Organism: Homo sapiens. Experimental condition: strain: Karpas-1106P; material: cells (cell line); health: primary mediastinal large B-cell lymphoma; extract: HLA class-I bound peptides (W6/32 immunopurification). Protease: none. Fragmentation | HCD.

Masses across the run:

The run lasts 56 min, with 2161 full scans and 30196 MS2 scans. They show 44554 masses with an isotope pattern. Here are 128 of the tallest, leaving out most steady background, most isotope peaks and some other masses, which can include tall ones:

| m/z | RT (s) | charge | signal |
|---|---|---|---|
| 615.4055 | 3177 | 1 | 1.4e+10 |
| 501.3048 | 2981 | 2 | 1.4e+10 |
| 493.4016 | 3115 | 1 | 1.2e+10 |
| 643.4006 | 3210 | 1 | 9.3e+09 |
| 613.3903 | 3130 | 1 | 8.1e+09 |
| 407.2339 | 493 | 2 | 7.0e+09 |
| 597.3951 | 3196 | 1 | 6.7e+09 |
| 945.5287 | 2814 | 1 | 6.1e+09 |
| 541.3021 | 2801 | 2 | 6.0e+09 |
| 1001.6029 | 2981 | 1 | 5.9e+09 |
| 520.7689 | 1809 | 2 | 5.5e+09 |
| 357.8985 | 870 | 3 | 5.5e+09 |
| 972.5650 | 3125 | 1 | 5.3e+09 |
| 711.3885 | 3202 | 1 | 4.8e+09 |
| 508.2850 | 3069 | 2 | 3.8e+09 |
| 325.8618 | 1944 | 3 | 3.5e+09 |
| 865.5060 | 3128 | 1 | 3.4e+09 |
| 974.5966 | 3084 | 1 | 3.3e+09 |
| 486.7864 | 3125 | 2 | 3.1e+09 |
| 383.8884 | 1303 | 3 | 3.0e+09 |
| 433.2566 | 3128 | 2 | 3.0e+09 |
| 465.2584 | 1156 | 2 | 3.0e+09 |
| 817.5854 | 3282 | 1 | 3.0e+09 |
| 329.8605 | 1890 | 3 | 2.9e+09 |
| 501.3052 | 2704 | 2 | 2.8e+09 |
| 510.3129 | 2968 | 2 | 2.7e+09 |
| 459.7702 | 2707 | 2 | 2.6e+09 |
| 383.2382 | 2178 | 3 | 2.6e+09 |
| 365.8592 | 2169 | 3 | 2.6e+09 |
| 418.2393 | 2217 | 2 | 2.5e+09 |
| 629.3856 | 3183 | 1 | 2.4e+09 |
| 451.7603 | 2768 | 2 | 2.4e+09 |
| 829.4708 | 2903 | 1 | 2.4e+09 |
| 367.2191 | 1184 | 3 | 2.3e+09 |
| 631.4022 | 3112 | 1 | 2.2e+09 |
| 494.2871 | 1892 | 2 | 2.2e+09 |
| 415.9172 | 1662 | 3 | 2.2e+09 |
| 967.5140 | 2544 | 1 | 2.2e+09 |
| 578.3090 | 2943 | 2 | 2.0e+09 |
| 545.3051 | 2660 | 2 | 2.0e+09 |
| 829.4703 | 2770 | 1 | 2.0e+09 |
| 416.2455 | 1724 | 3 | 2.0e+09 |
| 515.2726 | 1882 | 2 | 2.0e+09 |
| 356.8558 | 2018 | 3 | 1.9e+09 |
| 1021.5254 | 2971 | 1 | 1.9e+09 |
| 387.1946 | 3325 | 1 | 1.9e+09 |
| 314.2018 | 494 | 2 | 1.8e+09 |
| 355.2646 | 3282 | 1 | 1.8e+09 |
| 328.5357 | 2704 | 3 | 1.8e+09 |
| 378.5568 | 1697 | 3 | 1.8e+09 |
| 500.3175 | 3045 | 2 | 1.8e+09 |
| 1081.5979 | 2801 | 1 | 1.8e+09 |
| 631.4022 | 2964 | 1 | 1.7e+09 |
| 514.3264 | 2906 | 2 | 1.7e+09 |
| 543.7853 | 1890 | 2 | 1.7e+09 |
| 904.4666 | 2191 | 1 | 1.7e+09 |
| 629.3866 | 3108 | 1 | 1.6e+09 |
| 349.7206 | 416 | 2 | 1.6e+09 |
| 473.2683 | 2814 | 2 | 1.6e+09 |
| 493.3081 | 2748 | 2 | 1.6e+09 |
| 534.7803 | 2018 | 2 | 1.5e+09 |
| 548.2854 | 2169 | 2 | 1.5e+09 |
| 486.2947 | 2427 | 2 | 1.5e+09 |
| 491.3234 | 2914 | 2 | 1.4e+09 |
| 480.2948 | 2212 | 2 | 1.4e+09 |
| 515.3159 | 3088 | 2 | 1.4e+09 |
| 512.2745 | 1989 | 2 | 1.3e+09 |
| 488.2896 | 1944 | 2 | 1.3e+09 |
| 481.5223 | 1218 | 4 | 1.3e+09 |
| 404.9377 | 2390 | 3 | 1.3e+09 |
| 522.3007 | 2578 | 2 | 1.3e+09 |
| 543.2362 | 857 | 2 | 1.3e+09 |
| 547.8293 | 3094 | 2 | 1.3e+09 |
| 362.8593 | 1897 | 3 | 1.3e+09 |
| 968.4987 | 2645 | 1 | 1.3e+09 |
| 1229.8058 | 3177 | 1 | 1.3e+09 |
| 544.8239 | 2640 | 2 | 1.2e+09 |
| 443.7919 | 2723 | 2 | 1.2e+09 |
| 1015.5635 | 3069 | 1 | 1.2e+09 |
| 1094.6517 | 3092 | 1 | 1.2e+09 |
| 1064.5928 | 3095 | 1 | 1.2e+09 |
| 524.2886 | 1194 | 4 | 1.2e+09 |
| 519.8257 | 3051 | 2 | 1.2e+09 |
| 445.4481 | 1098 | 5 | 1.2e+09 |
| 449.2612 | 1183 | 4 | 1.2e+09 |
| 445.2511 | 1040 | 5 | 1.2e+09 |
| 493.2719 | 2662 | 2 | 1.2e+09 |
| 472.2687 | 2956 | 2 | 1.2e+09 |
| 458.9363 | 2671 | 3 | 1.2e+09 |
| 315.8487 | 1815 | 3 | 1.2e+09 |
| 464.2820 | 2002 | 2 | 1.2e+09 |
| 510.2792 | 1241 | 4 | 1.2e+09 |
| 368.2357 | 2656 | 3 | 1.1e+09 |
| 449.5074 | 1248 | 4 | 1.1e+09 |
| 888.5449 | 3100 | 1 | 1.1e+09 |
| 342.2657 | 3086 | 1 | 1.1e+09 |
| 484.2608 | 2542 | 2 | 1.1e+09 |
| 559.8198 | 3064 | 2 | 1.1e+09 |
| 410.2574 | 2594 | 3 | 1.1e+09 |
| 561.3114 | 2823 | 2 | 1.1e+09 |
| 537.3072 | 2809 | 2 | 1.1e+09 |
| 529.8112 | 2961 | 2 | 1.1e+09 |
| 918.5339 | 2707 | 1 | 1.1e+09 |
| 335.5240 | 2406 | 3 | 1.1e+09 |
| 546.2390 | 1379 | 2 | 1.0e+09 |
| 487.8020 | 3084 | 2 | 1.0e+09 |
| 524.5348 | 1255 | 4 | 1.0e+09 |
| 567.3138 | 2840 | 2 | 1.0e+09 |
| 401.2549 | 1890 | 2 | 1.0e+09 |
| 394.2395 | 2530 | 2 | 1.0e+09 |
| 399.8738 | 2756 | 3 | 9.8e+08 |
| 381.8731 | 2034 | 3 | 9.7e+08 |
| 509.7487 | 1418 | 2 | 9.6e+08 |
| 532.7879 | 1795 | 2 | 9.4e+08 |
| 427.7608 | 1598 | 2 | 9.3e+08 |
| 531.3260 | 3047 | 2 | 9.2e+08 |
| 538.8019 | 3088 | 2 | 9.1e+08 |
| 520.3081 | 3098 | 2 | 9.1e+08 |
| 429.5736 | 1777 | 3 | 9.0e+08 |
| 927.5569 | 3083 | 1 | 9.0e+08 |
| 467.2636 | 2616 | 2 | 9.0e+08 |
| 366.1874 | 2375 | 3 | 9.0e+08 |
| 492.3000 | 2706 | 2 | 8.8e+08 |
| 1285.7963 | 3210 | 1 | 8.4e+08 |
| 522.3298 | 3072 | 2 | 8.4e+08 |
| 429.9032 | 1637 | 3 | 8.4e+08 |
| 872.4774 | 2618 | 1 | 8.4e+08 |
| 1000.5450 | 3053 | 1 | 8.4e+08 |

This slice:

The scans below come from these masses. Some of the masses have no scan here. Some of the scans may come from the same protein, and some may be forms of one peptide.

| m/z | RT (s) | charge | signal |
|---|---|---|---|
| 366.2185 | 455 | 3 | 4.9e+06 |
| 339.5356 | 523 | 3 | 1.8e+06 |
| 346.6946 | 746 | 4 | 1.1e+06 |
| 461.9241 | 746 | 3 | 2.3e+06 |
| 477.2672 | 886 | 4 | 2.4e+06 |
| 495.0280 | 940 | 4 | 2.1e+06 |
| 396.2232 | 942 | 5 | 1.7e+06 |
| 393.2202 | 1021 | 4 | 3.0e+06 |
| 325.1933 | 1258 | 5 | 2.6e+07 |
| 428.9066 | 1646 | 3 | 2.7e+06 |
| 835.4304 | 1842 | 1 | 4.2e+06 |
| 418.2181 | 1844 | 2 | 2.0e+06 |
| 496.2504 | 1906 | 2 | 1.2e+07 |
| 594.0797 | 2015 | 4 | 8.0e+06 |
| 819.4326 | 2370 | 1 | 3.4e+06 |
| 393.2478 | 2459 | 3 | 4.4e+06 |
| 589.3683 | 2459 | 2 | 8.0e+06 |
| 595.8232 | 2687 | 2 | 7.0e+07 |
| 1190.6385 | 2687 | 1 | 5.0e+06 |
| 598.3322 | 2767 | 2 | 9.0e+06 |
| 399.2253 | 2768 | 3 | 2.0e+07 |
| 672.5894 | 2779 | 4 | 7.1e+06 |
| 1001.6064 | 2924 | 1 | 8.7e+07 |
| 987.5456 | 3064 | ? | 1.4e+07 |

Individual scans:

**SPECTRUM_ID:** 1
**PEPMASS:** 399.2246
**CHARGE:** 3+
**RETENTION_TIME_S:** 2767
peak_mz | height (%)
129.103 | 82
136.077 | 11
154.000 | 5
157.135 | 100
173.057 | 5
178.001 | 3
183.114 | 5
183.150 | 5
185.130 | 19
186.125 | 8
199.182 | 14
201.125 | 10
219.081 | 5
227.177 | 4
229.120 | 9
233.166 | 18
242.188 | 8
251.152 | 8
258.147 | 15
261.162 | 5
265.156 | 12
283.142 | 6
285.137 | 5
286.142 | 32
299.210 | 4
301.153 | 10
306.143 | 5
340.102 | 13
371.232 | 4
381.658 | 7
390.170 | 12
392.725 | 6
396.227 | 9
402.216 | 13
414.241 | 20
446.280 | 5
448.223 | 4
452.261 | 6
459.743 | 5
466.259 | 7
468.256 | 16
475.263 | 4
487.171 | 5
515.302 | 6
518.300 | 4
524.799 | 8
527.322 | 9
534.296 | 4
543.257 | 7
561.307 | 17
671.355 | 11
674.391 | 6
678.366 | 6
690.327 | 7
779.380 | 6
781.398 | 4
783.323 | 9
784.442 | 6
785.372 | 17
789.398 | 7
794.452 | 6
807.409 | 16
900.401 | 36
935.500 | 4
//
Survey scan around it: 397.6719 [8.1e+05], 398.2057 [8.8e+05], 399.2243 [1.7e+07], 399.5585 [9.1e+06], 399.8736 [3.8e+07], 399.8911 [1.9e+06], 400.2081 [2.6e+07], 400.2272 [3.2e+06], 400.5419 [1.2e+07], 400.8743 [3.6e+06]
Peak identities:
imm(Y)	136.077
b3-H2O^2	186.125
a2	233.166
b2	261.162
y2	265.156
internal LKE	371.232
y3	402.216
y7-NH3^2	459.743
b7^2	466.259
y7^2	468.256
y4	515.302
b4	518.300
y8^2	524.799
internal LKEY	534.296
internal EYLH	543.257
y5	678.366
y6-H2O	789.398
b6	794.452
y6	807.409
y7	935.500
Proposed sequence: FLKEYLHFV 0.99
Protein: Enhancer of filamentation 1 (NEDD9, Q14511)

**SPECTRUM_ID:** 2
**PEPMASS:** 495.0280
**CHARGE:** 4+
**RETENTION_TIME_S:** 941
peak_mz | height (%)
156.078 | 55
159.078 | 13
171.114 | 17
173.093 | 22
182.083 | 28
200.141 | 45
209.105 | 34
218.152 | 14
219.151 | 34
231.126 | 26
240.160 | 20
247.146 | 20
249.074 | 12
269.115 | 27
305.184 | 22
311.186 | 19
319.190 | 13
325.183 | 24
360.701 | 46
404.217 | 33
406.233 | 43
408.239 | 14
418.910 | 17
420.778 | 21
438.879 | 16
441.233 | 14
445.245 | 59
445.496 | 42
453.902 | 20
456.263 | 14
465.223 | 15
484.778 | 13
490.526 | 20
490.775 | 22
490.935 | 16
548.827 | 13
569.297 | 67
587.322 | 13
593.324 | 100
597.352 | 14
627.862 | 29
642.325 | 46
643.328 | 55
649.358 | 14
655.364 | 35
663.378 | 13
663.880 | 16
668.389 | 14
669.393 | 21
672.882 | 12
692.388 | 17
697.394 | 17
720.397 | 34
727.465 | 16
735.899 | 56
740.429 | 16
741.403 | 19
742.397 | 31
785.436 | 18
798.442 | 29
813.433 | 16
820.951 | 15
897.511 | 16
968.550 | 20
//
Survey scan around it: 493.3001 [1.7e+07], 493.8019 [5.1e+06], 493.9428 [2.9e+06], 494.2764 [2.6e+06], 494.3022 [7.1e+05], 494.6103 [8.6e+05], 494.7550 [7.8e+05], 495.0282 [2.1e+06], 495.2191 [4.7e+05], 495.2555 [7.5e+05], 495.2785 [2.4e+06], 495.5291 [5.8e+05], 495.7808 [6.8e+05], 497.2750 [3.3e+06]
Peak identities:
internal GT	159.078
internal AV	171.114
b2	200.141
internal HA	209.105
y2	218.152
y3	305.184
b3-H2O	319.190
y4	406.233
b4	408.239
y12^3	418.910
b9^2	441.233
y17^4	445.245
y17^4 iso1	445.496
y9^2	484.778
prec-H2O^4	490.526
prec-NH3^4	490.775
y14^3	490.935
y10^2	548.827
y5	569.297
b17^3	587.322
y17^3	593.324
y12^2	627.862
y13^2	692.388
y6	697.394
y14^2	735.899
y15^2	785.436
y7	798.442
y16^2	820.951
y8	897.511
y9	968.550
Proposed sequence: AKHAVSEGTKAVTKYTSAK 0.99
Protein: Histone H2B type 1-J (H2BC11, P06899) (or a close relative)

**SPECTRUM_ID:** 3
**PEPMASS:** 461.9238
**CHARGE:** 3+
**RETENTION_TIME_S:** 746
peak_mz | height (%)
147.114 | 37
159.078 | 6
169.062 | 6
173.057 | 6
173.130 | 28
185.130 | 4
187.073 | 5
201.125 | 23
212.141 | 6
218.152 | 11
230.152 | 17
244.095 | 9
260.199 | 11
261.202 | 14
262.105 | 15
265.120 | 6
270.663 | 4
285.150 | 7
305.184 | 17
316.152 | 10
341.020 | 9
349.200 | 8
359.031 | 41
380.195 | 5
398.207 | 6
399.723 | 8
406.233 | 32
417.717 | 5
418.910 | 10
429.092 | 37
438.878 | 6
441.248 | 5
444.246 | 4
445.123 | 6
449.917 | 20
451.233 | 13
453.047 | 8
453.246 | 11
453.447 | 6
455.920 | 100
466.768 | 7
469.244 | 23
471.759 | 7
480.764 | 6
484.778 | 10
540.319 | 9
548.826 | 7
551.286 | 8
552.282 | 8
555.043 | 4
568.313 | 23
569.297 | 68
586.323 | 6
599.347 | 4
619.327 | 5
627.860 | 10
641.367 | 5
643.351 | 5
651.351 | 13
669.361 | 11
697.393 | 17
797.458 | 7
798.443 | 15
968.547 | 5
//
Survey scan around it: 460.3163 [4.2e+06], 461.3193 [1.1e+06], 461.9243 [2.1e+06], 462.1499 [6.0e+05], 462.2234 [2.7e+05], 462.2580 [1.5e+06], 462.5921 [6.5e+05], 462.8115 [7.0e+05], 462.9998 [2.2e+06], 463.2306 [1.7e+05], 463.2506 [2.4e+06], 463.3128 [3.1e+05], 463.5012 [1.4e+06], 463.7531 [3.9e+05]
Compared with scan 2, this peptide measures about 593.33 Da lighter. Recurring here: scan 2's y5, y6, y7, y9, y9^2, y10^2, y12^2 and y12^3.
Peak identities:
y1	147.114
a2	159.078
b2-H2O	169.062
b2	187.073
y2-NH3	201.125
internal TK-H2O	212.141
y2	218.152
internal TK	230.152
internal YT	265.120
y5^2	285.150
y3	305.184
y6^2	349.200
b4-H2O	398.207
y7^2	399.723
y4	406.233
y12^3	418.910
prec-H2O^3	455.920
b5-H2O	469.244
b9-H2O^2	480.764
y9^2	484.778
y10^2	548.826
y5-H2O	551.286
b6-H2O	568.313
y5	569.297
b6	586.323
y11^2	599.347
b12^2	619.327
y12^2	627.860
b7-H2O	669.361
y6	697.393
b8-H2O	797.458
y7	798.443
y9	968.547
Proposed sequence: EGTKAVTKYTSAK 0.99
Protein: Histone H2B type 1-J (H2BC11, P06899) (or a close relative)

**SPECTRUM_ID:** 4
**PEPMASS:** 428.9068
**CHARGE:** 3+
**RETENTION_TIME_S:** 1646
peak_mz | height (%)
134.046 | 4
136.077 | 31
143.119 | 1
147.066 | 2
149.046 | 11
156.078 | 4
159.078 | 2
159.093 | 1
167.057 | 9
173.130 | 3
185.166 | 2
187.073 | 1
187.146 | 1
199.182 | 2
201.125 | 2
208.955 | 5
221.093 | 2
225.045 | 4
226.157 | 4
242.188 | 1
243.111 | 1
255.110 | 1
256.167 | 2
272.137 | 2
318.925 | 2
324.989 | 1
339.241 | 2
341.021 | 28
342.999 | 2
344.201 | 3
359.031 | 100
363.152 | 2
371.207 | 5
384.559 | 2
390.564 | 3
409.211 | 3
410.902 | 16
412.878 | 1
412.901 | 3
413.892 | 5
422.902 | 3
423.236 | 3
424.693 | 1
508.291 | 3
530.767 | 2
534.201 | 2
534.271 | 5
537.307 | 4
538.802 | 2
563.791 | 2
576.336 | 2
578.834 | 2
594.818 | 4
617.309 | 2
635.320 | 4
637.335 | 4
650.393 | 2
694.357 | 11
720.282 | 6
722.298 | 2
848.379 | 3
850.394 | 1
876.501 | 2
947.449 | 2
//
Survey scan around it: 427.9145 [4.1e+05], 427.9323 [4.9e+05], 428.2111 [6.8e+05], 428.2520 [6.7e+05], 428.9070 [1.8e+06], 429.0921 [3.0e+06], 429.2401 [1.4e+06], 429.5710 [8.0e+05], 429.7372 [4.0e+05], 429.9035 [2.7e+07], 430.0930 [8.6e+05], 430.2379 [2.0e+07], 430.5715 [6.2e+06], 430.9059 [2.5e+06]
Peak identities:
y1	134.046
imm(Y)	136.077
b2-NH3	255.110
b2	272.137
b3	371.207
y9^3	390.564
y3	409.211
prec-H2O^3	422.902
prec-H2O^3 iso1	423.236
b4	534.271
y4	537.307
b9^2	576.336
b5-H2O	617.309
b5	635.320
y5	650.393
b7	876.501
Proposed sequence: DRVYTLKKFD 0.99
Protein: H/ACA ribonucleoprotein complex subunit 3 (NOP10, Q9NPE3)

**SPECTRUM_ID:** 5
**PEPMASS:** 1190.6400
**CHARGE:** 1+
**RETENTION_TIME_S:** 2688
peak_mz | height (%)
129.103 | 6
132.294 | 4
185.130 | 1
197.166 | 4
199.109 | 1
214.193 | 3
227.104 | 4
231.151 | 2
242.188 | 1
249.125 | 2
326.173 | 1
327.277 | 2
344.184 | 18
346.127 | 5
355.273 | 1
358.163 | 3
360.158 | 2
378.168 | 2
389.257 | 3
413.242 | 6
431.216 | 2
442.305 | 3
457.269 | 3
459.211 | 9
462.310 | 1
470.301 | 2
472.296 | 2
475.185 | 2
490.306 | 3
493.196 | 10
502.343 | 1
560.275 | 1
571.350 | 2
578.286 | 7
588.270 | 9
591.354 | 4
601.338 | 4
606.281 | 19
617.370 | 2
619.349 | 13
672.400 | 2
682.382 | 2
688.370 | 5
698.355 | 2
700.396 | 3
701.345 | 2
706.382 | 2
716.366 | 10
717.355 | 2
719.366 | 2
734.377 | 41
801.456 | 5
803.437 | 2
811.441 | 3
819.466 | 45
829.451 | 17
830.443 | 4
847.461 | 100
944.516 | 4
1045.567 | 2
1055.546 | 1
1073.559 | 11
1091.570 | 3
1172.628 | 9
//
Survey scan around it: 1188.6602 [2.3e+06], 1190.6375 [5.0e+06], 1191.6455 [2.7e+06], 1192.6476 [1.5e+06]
Peak identities:
internal PE-CO	199.109
a2	214.193
internal PE	227.104
b2	242.188
internal FT	249.125
y3-H2O	326.173
y3	344.184
internal TED	346.127
internal EDL	358.163
internal FTE-H2O	360.158
internal FTE	378.168
b3	389.257
y4	457.269
internal TEDL	459.211
a4	462.310
b4	490.306
internal FTED	493.196
a5	591.354
b5-H2O	601.338
b5	619.349
y6	701.345
a6	706.382
b6-H2O	716.366
b6-NH3	717.355
b6	734.377
a7	819.466
b7-H2O	829.451
b7-NH3	830.443
b7	847.461
b8	944.516
a9	1045.567
b9-H2O	1055.546
b9	1073.559
prec-H2O	1172.628
Proposed sequence: KIFTEDLPEV 0.99
Protein: Vam6/Vps39-like protein (VPS39, Q96JC1)

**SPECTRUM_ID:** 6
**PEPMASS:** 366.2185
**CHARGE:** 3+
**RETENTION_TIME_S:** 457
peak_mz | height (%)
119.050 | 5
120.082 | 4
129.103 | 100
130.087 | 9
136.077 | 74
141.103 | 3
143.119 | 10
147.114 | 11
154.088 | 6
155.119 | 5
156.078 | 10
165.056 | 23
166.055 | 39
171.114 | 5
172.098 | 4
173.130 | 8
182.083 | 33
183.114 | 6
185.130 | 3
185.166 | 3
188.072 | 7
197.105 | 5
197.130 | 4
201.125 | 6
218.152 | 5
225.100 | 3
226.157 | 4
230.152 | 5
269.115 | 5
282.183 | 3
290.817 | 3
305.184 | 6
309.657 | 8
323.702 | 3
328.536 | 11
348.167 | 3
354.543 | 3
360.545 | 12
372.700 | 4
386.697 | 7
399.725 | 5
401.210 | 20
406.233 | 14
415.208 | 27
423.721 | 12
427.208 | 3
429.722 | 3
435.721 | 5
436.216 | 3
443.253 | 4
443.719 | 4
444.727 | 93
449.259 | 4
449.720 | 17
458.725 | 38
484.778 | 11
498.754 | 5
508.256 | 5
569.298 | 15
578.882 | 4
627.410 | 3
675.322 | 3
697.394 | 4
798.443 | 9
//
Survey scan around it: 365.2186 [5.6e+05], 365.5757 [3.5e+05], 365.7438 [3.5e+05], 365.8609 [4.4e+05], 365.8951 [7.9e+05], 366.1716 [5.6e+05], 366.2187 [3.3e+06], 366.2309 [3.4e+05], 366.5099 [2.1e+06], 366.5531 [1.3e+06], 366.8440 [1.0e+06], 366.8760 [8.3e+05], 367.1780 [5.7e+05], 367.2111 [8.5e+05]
Compared with scan 3, the neutral mass is about 287.12 Da lighter. Recurring here: scan 3's y2, y3, y4, y5, y6, y7, y7^2 and y9^2.
Peak identities:
y1-H2O	129.103
y1-NH3	130.087
imm(Y)	136.077
b3-H2O^2	141.103
y1	147.114
b2-NH3	183.114
y2-NH3	201.125
y2	218.152
b3-NH3	282.183
y3	305.184
prec-NH3^3	360.545
y7^2	399.725
y4	406.233
y8^2	449.259
y9^2	484.778
y5	569.298
y6	697.394
y7	798.443
Proposed sequence: KAVTKYTSAK 0.99
Protein: Histone H2B type 1-J (H2BC11, P06899) (or a close relative)

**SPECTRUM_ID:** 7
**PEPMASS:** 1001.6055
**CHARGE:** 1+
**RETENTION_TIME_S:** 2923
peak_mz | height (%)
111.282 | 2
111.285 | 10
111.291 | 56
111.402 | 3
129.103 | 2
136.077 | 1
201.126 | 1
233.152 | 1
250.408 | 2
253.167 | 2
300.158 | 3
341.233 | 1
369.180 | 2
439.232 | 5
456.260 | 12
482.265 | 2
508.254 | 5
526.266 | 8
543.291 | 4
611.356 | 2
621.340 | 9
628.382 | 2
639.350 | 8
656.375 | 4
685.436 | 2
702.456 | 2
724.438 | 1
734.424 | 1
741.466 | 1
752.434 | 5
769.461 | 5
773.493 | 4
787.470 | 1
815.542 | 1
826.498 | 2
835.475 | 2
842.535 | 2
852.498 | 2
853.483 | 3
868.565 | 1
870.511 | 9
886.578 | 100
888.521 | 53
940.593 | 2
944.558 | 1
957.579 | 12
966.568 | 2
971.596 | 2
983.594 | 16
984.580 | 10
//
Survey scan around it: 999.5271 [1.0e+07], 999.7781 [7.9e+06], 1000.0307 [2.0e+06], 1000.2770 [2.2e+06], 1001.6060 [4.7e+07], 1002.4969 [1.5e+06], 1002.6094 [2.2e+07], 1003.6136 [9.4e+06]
Peak identities:
internal SI	201.126
y2	233.152
b3	300.158
internal ALR	341.233
b4-NH3	439.232
b4	456.260
b5-NH3	526.266
b5	543.291
a6	628.382
b6-NH3	639.350
b6	656.375
y6-NH3	685.436
y6	702.456
a7	741.466
b7-NH3	752.434
b7	769.461
y7	815.542
b8-H2O	852.498
b8-NH3	853.483
y8-H2O	868.565
b8	870.511
y8	886.578
prec-H2O	983.594
prec-NH3	984.580
Proposed sequence: DALRSILTI 0.99
Protein: Methionine--tRNA ligase, cytoplasmic (MARS1, P56192)

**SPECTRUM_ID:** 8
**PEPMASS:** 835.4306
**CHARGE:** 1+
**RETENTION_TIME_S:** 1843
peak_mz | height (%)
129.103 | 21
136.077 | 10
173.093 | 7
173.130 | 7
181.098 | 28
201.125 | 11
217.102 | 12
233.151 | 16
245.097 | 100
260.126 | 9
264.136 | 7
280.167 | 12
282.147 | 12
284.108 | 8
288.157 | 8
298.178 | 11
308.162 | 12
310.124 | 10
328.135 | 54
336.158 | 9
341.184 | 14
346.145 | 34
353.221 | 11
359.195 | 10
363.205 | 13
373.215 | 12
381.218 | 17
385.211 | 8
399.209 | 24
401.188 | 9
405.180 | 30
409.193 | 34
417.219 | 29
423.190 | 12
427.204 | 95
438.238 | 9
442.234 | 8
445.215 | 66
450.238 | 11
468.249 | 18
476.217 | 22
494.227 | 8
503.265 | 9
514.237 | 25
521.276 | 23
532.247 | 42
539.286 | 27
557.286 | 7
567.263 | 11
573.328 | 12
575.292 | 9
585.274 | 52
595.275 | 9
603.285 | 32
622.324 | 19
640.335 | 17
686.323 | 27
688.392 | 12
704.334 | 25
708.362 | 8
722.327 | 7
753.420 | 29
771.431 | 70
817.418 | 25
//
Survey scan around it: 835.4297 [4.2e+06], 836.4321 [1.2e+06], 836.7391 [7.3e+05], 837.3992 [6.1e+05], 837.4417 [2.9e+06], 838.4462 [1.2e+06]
Peak identities:
internal AT	173.093
internal TV-CO	173.130
b2-CH4SO	181.098
internal TV	201.125
a2	217.102
y2	233.151
b2	245.097
internal SAT	260.126
internal PTV-H2O	280.167
b3-CH4SO	282.147
internal TVS	288.157
internal PTV	298.178
b3	346.145
internal TVSA	359.195
y4-H2O	373.215
b4-CH4SO	381.218
internal PTVS	385.211
a4	417.219
b4-H2O	427.204
b4	445.215
b5-CH4SO	468.249
b5-H2O	514.237
b5	532.247
b6-CH4SO	539.286
y6-H2O	573.328
a6	575.292
b6-H2O	585.274
b6	603.285
b7-CH4SO	640.335
b7-H2O	686.323
y7	688.392
b7	704.334
prec-CH4SO	771.431
prec-H2O	817.418
Proposed sequence: M[Oxidation]PTVSATI 0.99
Protein: Methionine--tRNA ligase, cytoplasmic (MARS1, P56192)

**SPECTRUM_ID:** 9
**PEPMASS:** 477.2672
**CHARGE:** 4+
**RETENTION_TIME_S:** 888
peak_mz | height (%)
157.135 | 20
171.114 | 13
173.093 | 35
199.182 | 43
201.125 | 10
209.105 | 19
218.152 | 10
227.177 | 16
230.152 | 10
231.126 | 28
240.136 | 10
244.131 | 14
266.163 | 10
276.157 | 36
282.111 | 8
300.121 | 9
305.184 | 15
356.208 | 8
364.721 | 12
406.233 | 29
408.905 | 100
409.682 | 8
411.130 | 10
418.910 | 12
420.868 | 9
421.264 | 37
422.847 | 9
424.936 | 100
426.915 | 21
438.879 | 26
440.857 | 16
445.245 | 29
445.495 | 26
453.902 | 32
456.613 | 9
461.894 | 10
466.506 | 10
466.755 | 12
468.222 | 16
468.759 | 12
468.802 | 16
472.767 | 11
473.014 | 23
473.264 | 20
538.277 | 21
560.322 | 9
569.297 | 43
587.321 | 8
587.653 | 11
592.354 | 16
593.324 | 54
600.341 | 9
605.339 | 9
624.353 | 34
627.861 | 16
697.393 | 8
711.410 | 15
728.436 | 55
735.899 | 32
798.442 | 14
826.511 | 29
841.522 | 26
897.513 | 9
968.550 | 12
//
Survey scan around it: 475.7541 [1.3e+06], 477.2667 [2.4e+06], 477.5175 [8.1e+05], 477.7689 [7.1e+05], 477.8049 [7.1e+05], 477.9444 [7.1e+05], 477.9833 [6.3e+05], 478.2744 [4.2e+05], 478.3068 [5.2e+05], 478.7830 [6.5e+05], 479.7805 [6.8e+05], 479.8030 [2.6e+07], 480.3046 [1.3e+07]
Relative to scan 2, the neutral mass is about 71.04 Da lighter. Recurring here: scan 2's y7, y8, y9, y12^2, y12^3, y14^2, y17^3 and y17^4.
Peak identities:
y2-NH3	201.125
y2	218.152
b2	266.163
y3	305.184
y4	406.233
y12^3	418.910
y17^4	445.245
y17^4 iso1	445.495
prec-H2O^4	472.767
prec-NH3^4	473.014
prec-NH3^4 iso1	473.264
y5	569.297
b17^3	587.321
b17^3 iso1	587.653
y17^3	593.324
b12^2	605.339
y12^2	627.861
y6	697.393
y14^2	735.899
y7	798.442
y8	897.513
y9	968.550
Proposed sequence: KHAVSEGTKAVTKYTSAK 0.99
Protein: Histone H2B type 1-J (H2BC11, P06899) (or a close relative)

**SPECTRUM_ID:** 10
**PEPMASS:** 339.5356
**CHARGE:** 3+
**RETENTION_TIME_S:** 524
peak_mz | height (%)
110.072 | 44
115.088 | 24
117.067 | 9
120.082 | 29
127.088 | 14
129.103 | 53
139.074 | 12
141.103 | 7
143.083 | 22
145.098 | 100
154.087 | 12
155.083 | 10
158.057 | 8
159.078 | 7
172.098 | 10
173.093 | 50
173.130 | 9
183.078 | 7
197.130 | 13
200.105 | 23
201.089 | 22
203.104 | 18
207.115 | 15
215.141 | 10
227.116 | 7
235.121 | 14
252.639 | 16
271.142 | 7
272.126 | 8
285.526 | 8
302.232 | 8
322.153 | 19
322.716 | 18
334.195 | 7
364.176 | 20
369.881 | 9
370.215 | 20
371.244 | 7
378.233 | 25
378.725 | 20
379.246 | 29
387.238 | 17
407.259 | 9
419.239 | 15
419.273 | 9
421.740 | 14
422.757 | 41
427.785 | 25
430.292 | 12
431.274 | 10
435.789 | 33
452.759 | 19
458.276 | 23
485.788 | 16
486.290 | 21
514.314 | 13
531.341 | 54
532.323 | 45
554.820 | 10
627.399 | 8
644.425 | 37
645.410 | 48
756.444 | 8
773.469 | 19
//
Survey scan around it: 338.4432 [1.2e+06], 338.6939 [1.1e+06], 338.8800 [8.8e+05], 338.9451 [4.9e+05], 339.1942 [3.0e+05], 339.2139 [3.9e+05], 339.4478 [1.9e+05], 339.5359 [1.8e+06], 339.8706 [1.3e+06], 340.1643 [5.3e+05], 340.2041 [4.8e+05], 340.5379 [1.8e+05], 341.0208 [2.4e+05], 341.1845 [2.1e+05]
Peak identities: none
Proposed sequence: unassigned

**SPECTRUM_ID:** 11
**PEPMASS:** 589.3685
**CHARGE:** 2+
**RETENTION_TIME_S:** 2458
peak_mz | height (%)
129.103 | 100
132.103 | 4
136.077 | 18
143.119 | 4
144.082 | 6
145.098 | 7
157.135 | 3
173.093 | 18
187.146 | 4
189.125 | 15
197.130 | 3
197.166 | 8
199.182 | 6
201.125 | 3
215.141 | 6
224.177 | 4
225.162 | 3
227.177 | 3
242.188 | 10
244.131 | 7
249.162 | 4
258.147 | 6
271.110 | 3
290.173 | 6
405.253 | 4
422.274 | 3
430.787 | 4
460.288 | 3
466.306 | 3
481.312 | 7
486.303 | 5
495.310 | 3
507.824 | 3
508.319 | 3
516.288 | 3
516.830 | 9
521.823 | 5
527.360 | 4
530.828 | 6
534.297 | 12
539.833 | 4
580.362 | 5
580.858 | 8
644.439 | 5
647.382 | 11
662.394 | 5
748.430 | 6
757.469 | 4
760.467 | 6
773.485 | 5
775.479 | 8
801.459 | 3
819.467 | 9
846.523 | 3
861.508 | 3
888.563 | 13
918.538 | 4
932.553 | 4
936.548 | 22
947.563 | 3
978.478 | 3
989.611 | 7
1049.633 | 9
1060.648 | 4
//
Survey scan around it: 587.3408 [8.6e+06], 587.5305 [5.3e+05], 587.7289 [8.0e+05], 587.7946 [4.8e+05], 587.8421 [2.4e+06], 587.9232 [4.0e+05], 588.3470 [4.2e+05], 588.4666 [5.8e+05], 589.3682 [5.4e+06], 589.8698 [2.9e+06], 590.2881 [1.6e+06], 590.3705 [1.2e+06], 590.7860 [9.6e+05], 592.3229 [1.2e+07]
Peak identities:
imm(Y)	136.077
internal TA-CO	145.098
internal TA	173.093
internal LT-CO	187.146
y2	189.125
internal LT-H2O	197.130
internal LL-CO	199.182
internal LT	215.141
b2-H2O	224.177
b2-NH3	225.162
internal LL	227.177
b2	242.188
internal EK	258.147
y3	290.173
b3	405.253
b8-H2O^2	486.303
b8^2	495.310
b4-H2O	516.288
b9-H2O^2	521.823
b9^2	530.828
b4	534.297
prec-H2O^2	580.362
prec-NH3^2	580.858
y6	644.439
b5	662.394
b6-H2O	757.469
y7	773.485
b6	775.479
b7	888.563
y8-H2O	918.538
y8	936.548
b8	989.611
y9	1049.633
b9	1060.648
Proposed sequence: KLYEKLLTAV 0.99
Protein: E3 ubiquitin-protein ligase SMURF1 (SMURF1, Q9HCE7)

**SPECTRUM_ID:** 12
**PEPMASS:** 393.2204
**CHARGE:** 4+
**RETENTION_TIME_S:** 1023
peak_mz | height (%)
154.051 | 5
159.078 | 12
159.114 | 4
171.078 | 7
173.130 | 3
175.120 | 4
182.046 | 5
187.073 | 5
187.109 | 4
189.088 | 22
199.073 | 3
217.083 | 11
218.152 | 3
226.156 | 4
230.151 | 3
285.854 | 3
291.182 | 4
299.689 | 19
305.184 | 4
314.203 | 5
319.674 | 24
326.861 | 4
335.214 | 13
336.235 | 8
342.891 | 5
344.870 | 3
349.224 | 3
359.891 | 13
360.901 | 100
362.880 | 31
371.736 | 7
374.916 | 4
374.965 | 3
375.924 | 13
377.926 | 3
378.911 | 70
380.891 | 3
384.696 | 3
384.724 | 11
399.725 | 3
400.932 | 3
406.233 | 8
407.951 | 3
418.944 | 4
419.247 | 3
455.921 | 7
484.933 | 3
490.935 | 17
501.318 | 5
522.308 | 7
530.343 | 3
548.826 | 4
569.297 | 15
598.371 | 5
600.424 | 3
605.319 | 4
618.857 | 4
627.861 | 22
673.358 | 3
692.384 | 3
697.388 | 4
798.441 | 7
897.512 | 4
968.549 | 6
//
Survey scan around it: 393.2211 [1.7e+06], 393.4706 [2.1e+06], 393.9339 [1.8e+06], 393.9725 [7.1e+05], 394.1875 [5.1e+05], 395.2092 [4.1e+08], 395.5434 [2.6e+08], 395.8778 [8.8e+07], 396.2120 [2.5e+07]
Against scan 3, this peptide measures about 186.10 Da heavier. Shared peaks include that scan's y4, y5, y6, y7, y7^2, y9, y10^2 and y12^2. Shifted by that mass, divided by the ion's charge: that scan's y11^2 to 692.384 (y13^2 here).
Peak identities:
a2	159.114
b2	187.109
y2	218.152
y3	305.184
y7^2	399.725
y4	406.233
y14^3	490.935
y10^2	548.826
y5	569.297
y12-H2O^2	618.857
y12^2	627.861
b7	673.358
y13^2	692.384
y6	697.388
y7	798.441
y8	897.512
y9	968.549
Proposed sequence: VSEGTKAVTKYTSAK 0.99
Protein: Histone H2B type 1-J (H2BC11, P06899) (or a close relative)

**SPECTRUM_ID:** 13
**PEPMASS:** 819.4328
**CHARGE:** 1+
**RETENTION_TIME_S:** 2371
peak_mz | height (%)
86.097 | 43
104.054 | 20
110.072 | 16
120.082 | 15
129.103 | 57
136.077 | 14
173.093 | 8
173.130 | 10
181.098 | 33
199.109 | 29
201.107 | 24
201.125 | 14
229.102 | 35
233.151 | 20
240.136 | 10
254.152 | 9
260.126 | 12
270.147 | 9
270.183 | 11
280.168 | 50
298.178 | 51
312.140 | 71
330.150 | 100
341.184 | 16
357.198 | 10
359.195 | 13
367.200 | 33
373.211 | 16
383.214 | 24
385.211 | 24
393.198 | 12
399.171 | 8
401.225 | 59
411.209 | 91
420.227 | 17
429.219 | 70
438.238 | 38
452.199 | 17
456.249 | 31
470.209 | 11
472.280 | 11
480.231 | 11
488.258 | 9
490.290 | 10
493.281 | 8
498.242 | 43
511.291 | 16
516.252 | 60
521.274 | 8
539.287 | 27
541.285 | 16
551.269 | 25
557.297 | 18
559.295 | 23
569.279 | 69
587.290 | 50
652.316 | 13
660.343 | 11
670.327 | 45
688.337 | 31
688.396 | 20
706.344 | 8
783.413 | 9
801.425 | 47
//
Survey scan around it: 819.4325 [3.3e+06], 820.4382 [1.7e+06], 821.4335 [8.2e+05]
Against scan 8, this peptide measures about 16.00 Da lighter. The peaks in common include scan 8's y2 and y7. Shifted by that mass: that scan's b2 to 229.102, b3 to 330.150, b4 to 429.219, b5 to 516.252, b6 to 587.290.
Peak identities:
imm(L/I)	86.097
imm(M)	104.054
internal AT	173.093
internal TV-CO	173.130
internal PT-H2O	181.098
internal PT	199.109
a2	201.107
internal TV	201.125
b2	229.102
y2	233.151
internal SAT	260.126
internal PTV-H2O	280.168
internal PTV	298.178
b3	330.150
internal TVSA	359.195
y4-H2O	373.211
internal PTVS	385.211
a4	401.225
b4-H2O	411.209
b4	429.219
internal PTVSA	456.249
y5-H2O	472.280
a5	488.258
y5	490.290
b5-H2O	498.242
b5	516.252
internal PTVSAT	557.297
a6	559.295
b6-H2O	569.279
b6	587.290
a7	660.343
b7-H2O	670.327
b7	688.337
y7	688.396
prec-H2O	801.425
Proposed sequence: MPTVSATI 0.99
Protein: Methionine--tRNA ligase, cytoplasmic (MARS1, P56192)

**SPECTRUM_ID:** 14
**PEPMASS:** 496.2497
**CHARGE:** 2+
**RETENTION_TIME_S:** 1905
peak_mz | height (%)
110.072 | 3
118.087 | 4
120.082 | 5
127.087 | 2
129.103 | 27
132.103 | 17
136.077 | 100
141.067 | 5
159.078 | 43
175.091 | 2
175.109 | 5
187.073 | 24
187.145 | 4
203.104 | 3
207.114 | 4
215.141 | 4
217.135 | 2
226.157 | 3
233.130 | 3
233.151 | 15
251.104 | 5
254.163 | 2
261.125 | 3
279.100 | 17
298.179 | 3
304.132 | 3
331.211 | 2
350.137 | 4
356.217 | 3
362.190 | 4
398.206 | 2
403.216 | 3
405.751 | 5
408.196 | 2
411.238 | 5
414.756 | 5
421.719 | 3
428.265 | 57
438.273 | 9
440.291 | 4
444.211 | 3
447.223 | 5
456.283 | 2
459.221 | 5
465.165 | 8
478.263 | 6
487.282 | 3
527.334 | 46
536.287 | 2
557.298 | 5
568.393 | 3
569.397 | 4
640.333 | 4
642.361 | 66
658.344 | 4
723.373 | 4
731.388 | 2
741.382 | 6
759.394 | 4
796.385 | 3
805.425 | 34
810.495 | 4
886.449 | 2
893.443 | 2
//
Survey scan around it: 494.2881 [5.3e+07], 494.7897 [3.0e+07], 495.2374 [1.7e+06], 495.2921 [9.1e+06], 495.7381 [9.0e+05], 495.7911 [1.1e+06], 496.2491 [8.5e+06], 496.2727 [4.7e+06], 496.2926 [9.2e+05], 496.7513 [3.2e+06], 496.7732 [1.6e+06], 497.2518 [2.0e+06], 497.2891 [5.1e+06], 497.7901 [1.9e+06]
Peak identities:
y1	118.087
imm(Y)	136.077
a2	159.078
y2	175.109
b2	187.073
internal YD-CO	251.104
internal PR	254.163
internal YD	279.100
y3	331.211
b3	350.137
y7^2	403.216
y4-NH3	411.238
y4	428.265
b4	465.165
y5	527.334
y6	642.361
y7	805.425
Proposed sequence: DAYDVPRGV 0.99
Protein: Enhancer of filamentation 1 (NEDD9, Q14511)

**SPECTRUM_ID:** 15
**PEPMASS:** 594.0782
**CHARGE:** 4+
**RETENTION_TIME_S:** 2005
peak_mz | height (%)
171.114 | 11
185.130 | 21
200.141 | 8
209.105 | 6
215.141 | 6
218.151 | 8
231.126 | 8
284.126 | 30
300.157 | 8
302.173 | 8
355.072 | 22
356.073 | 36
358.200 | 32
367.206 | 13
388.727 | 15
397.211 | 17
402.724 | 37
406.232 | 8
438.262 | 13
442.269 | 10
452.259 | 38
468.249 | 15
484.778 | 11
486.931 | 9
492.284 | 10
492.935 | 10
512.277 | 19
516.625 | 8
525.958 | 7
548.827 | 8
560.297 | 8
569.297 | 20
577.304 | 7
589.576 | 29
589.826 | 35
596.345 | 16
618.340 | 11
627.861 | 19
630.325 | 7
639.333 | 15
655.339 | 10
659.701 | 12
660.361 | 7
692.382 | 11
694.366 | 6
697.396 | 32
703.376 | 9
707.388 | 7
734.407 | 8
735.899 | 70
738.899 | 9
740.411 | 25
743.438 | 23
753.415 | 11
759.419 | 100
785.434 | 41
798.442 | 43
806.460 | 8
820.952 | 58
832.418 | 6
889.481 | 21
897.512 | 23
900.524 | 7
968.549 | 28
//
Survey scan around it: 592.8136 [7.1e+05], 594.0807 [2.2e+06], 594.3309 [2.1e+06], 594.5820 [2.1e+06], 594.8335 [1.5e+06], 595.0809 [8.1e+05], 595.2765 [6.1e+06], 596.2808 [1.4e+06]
Against scan 2, this peptide measures about 396.20 Da heavier. Shared peaks include that scan's y9, y9^2, y10^2, y12^2, y13^2, y14^2, y15^2 and y16^2. Moved by the same mass, divided by the ion's charge: that scan's b2 to 596.345 (b6 here), b9^2 to 639.333 (b13^2 here).
Peak identities:
internal AV	171.114
internal LA	185.130
y2-H2O	200.141
internal HA	209.105
y2	218.151
b3	284.126
internal GEL	300.157
b7-H2O^2	358.200
b7^2	367.206
b4	397.211
b8^2	402.724
y4	406.232
internal ELAK	442.269
b9^2	452.259
b5	468.249
y9^2	484.778
internal VTKY	492.284
b15^3	492.935
b16^3	525.958
y10^2	548.827
b11^2	560.297
y5	569.297
prec-H2O^4	589.576
prec-NH3^4	589.826
b6	596.345
y12^2	627.861
b13-H2O^2	630.325
b13^2	639.333
y19^3	659.701
y13^2	692.382
y6	697.396
b14^2	703.376
y14^2	735.899
b15^2	738.899
y21^3	740.411
y22^3	759.419
y15^2	785.434
y7	798.442
y16^2	820.952
y17^2	889.481
y8	897.512
y9	968.549
Proposed sequence: PGELAKHAVSEGTKAVTKYTSAK 0.99
Protein: Histone H2B type 1-J (H2BC11, P06899) (or a close relative)

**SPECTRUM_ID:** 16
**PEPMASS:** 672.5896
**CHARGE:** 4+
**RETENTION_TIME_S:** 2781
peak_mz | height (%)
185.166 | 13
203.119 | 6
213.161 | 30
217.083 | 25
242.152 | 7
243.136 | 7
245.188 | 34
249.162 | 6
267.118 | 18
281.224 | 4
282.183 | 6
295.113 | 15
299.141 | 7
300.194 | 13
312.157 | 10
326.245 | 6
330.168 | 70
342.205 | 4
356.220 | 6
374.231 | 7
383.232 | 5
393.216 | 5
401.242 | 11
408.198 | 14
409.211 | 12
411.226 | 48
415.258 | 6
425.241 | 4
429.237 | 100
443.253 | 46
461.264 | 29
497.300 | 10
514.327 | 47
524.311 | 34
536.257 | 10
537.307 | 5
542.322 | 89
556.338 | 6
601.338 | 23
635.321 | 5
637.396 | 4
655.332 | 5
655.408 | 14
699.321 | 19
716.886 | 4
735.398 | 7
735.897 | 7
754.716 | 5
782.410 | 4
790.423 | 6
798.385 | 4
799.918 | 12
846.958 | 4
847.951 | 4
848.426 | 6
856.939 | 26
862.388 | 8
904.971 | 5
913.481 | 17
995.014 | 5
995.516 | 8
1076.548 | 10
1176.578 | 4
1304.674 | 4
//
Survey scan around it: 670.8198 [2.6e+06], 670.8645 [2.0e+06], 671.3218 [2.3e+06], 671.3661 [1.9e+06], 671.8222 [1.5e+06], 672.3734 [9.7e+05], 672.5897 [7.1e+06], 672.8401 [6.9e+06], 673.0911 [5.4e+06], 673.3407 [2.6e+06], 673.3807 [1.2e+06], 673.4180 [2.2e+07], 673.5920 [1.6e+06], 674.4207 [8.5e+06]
Peak identities:
a2	267.118
b2	295.113
b3	408.198
y3	409.211
b4	536.257
y4	537.307
b5-CH4SO	635.321
b5	699.321
y12^2	735.398
y12^2 iso1	735.897
b6-CH4SO	798.385
y13^2	799.918
y14-NH3^2	848.426
y14^2	856.939
b6	862.388
y15-NH3^2	904.971
y15^2	913.481
y16^2	995.014
y16^2 iso1	995.516
y17^2	1076.548
Proposed sequence: M[Oxidation]FLQYYLNEQGDRVYTLKKFD 0.99
Protein: H/ACA ribonucleoprotein complex subunit 3 (NOP10, Q9NPE3)

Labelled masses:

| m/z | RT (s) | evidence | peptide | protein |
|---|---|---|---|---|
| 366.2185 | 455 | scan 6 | KAVTKYTSAK | H2BC11 (or a close relative) |
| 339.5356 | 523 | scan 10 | no label | - |
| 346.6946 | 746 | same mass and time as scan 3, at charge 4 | EGTKAVTKYTSAK | H2BC11 (or a close relative) |
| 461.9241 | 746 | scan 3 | EGTKAVTKYTSAK | H2BC11 (or a close relative) |
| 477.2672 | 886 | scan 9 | KHAVSEGTKAVTKYTSAK | H2BC11 (or a close relative) |
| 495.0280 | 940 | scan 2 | AKHAVSEGTKAVTKYTSAK | H2BC11 (or a close relative) |
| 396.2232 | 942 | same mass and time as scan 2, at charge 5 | AKHAVSEGTKAVTKYTSAK | H2BC11 (or a close relative) |
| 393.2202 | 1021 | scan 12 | VSEGTKAVTKYTSAK | H2BC11 (or a close relative) |
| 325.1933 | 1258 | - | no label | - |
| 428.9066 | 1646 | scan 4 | DRVYTLKKFD | NOP10 |
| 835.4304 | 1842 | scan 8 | M[Oxidation]PTVSATI | MARS1 |
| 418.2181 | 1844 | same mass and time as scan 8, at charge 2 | M[Oxidation]PTVSATI | MARS1 |
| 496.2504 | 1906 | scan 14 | DAYDVPRGV | NEDD9 |
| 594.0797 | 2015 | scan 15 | PGELAKHAVSEGTKAVTKYTSAK | H2BC11 (or a close relative) |
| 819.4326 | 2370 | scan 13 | MPTVSATI | MARS1 |
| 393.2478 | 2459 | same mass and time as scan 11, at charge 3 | KLYEKLLTAV | SMURF1 |
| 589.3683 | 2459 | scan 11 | KLYEKLLTAV | SMURF1 |
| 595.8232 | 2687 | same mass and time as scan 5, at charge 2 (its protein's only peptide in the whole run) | KIFTEDLPEV | VPS39 (rests on one peptide) |
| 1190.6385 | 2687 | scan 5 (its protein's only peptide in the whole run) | KIFTEDLPEV | VPS39 (rests on one peptide) |
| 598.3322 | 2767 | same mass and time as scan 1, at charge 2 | FLKEYLHFV | NEDD9 |
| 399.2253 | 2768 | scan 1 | FLKEYLHFV | NEDD9 |
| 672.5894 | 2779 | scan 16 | M[Oxidation]FLQYYLNEQGDRVYTLKKFD | NOP10 |
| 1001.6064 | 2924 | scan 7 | DALRSILTI | MARS1 |
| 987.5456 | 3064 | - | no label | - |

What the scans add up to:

- Scans 1 and 14: 2 peptides of Enhancer of filamentation 1 (NEDD9, Q14511). These scans cover residues 315-323 and 458-466 of its 834 residues.
- Scans 2, 3, 6, 9, 12 and 15: 6 peptides of Histone H2B type 1-J (H2BC11, P06899). These scans cover residues 104-126 of its 126 residues. Each could also come from a close relative.
- Scans 4 and 16: 2 peptides of H/ACA ribonucleoprotein complex subunit 3 (NOP10, Q9NPE3). These scans cover residues 1-21 of its 64 residues.
- Scans 7, 8 and 13: 2 peptides of Methionine--tRNA ligase, cytoplasmic (MARS1, P56192). These scans cover residues 703-711 and 760-767 of its 900 residues.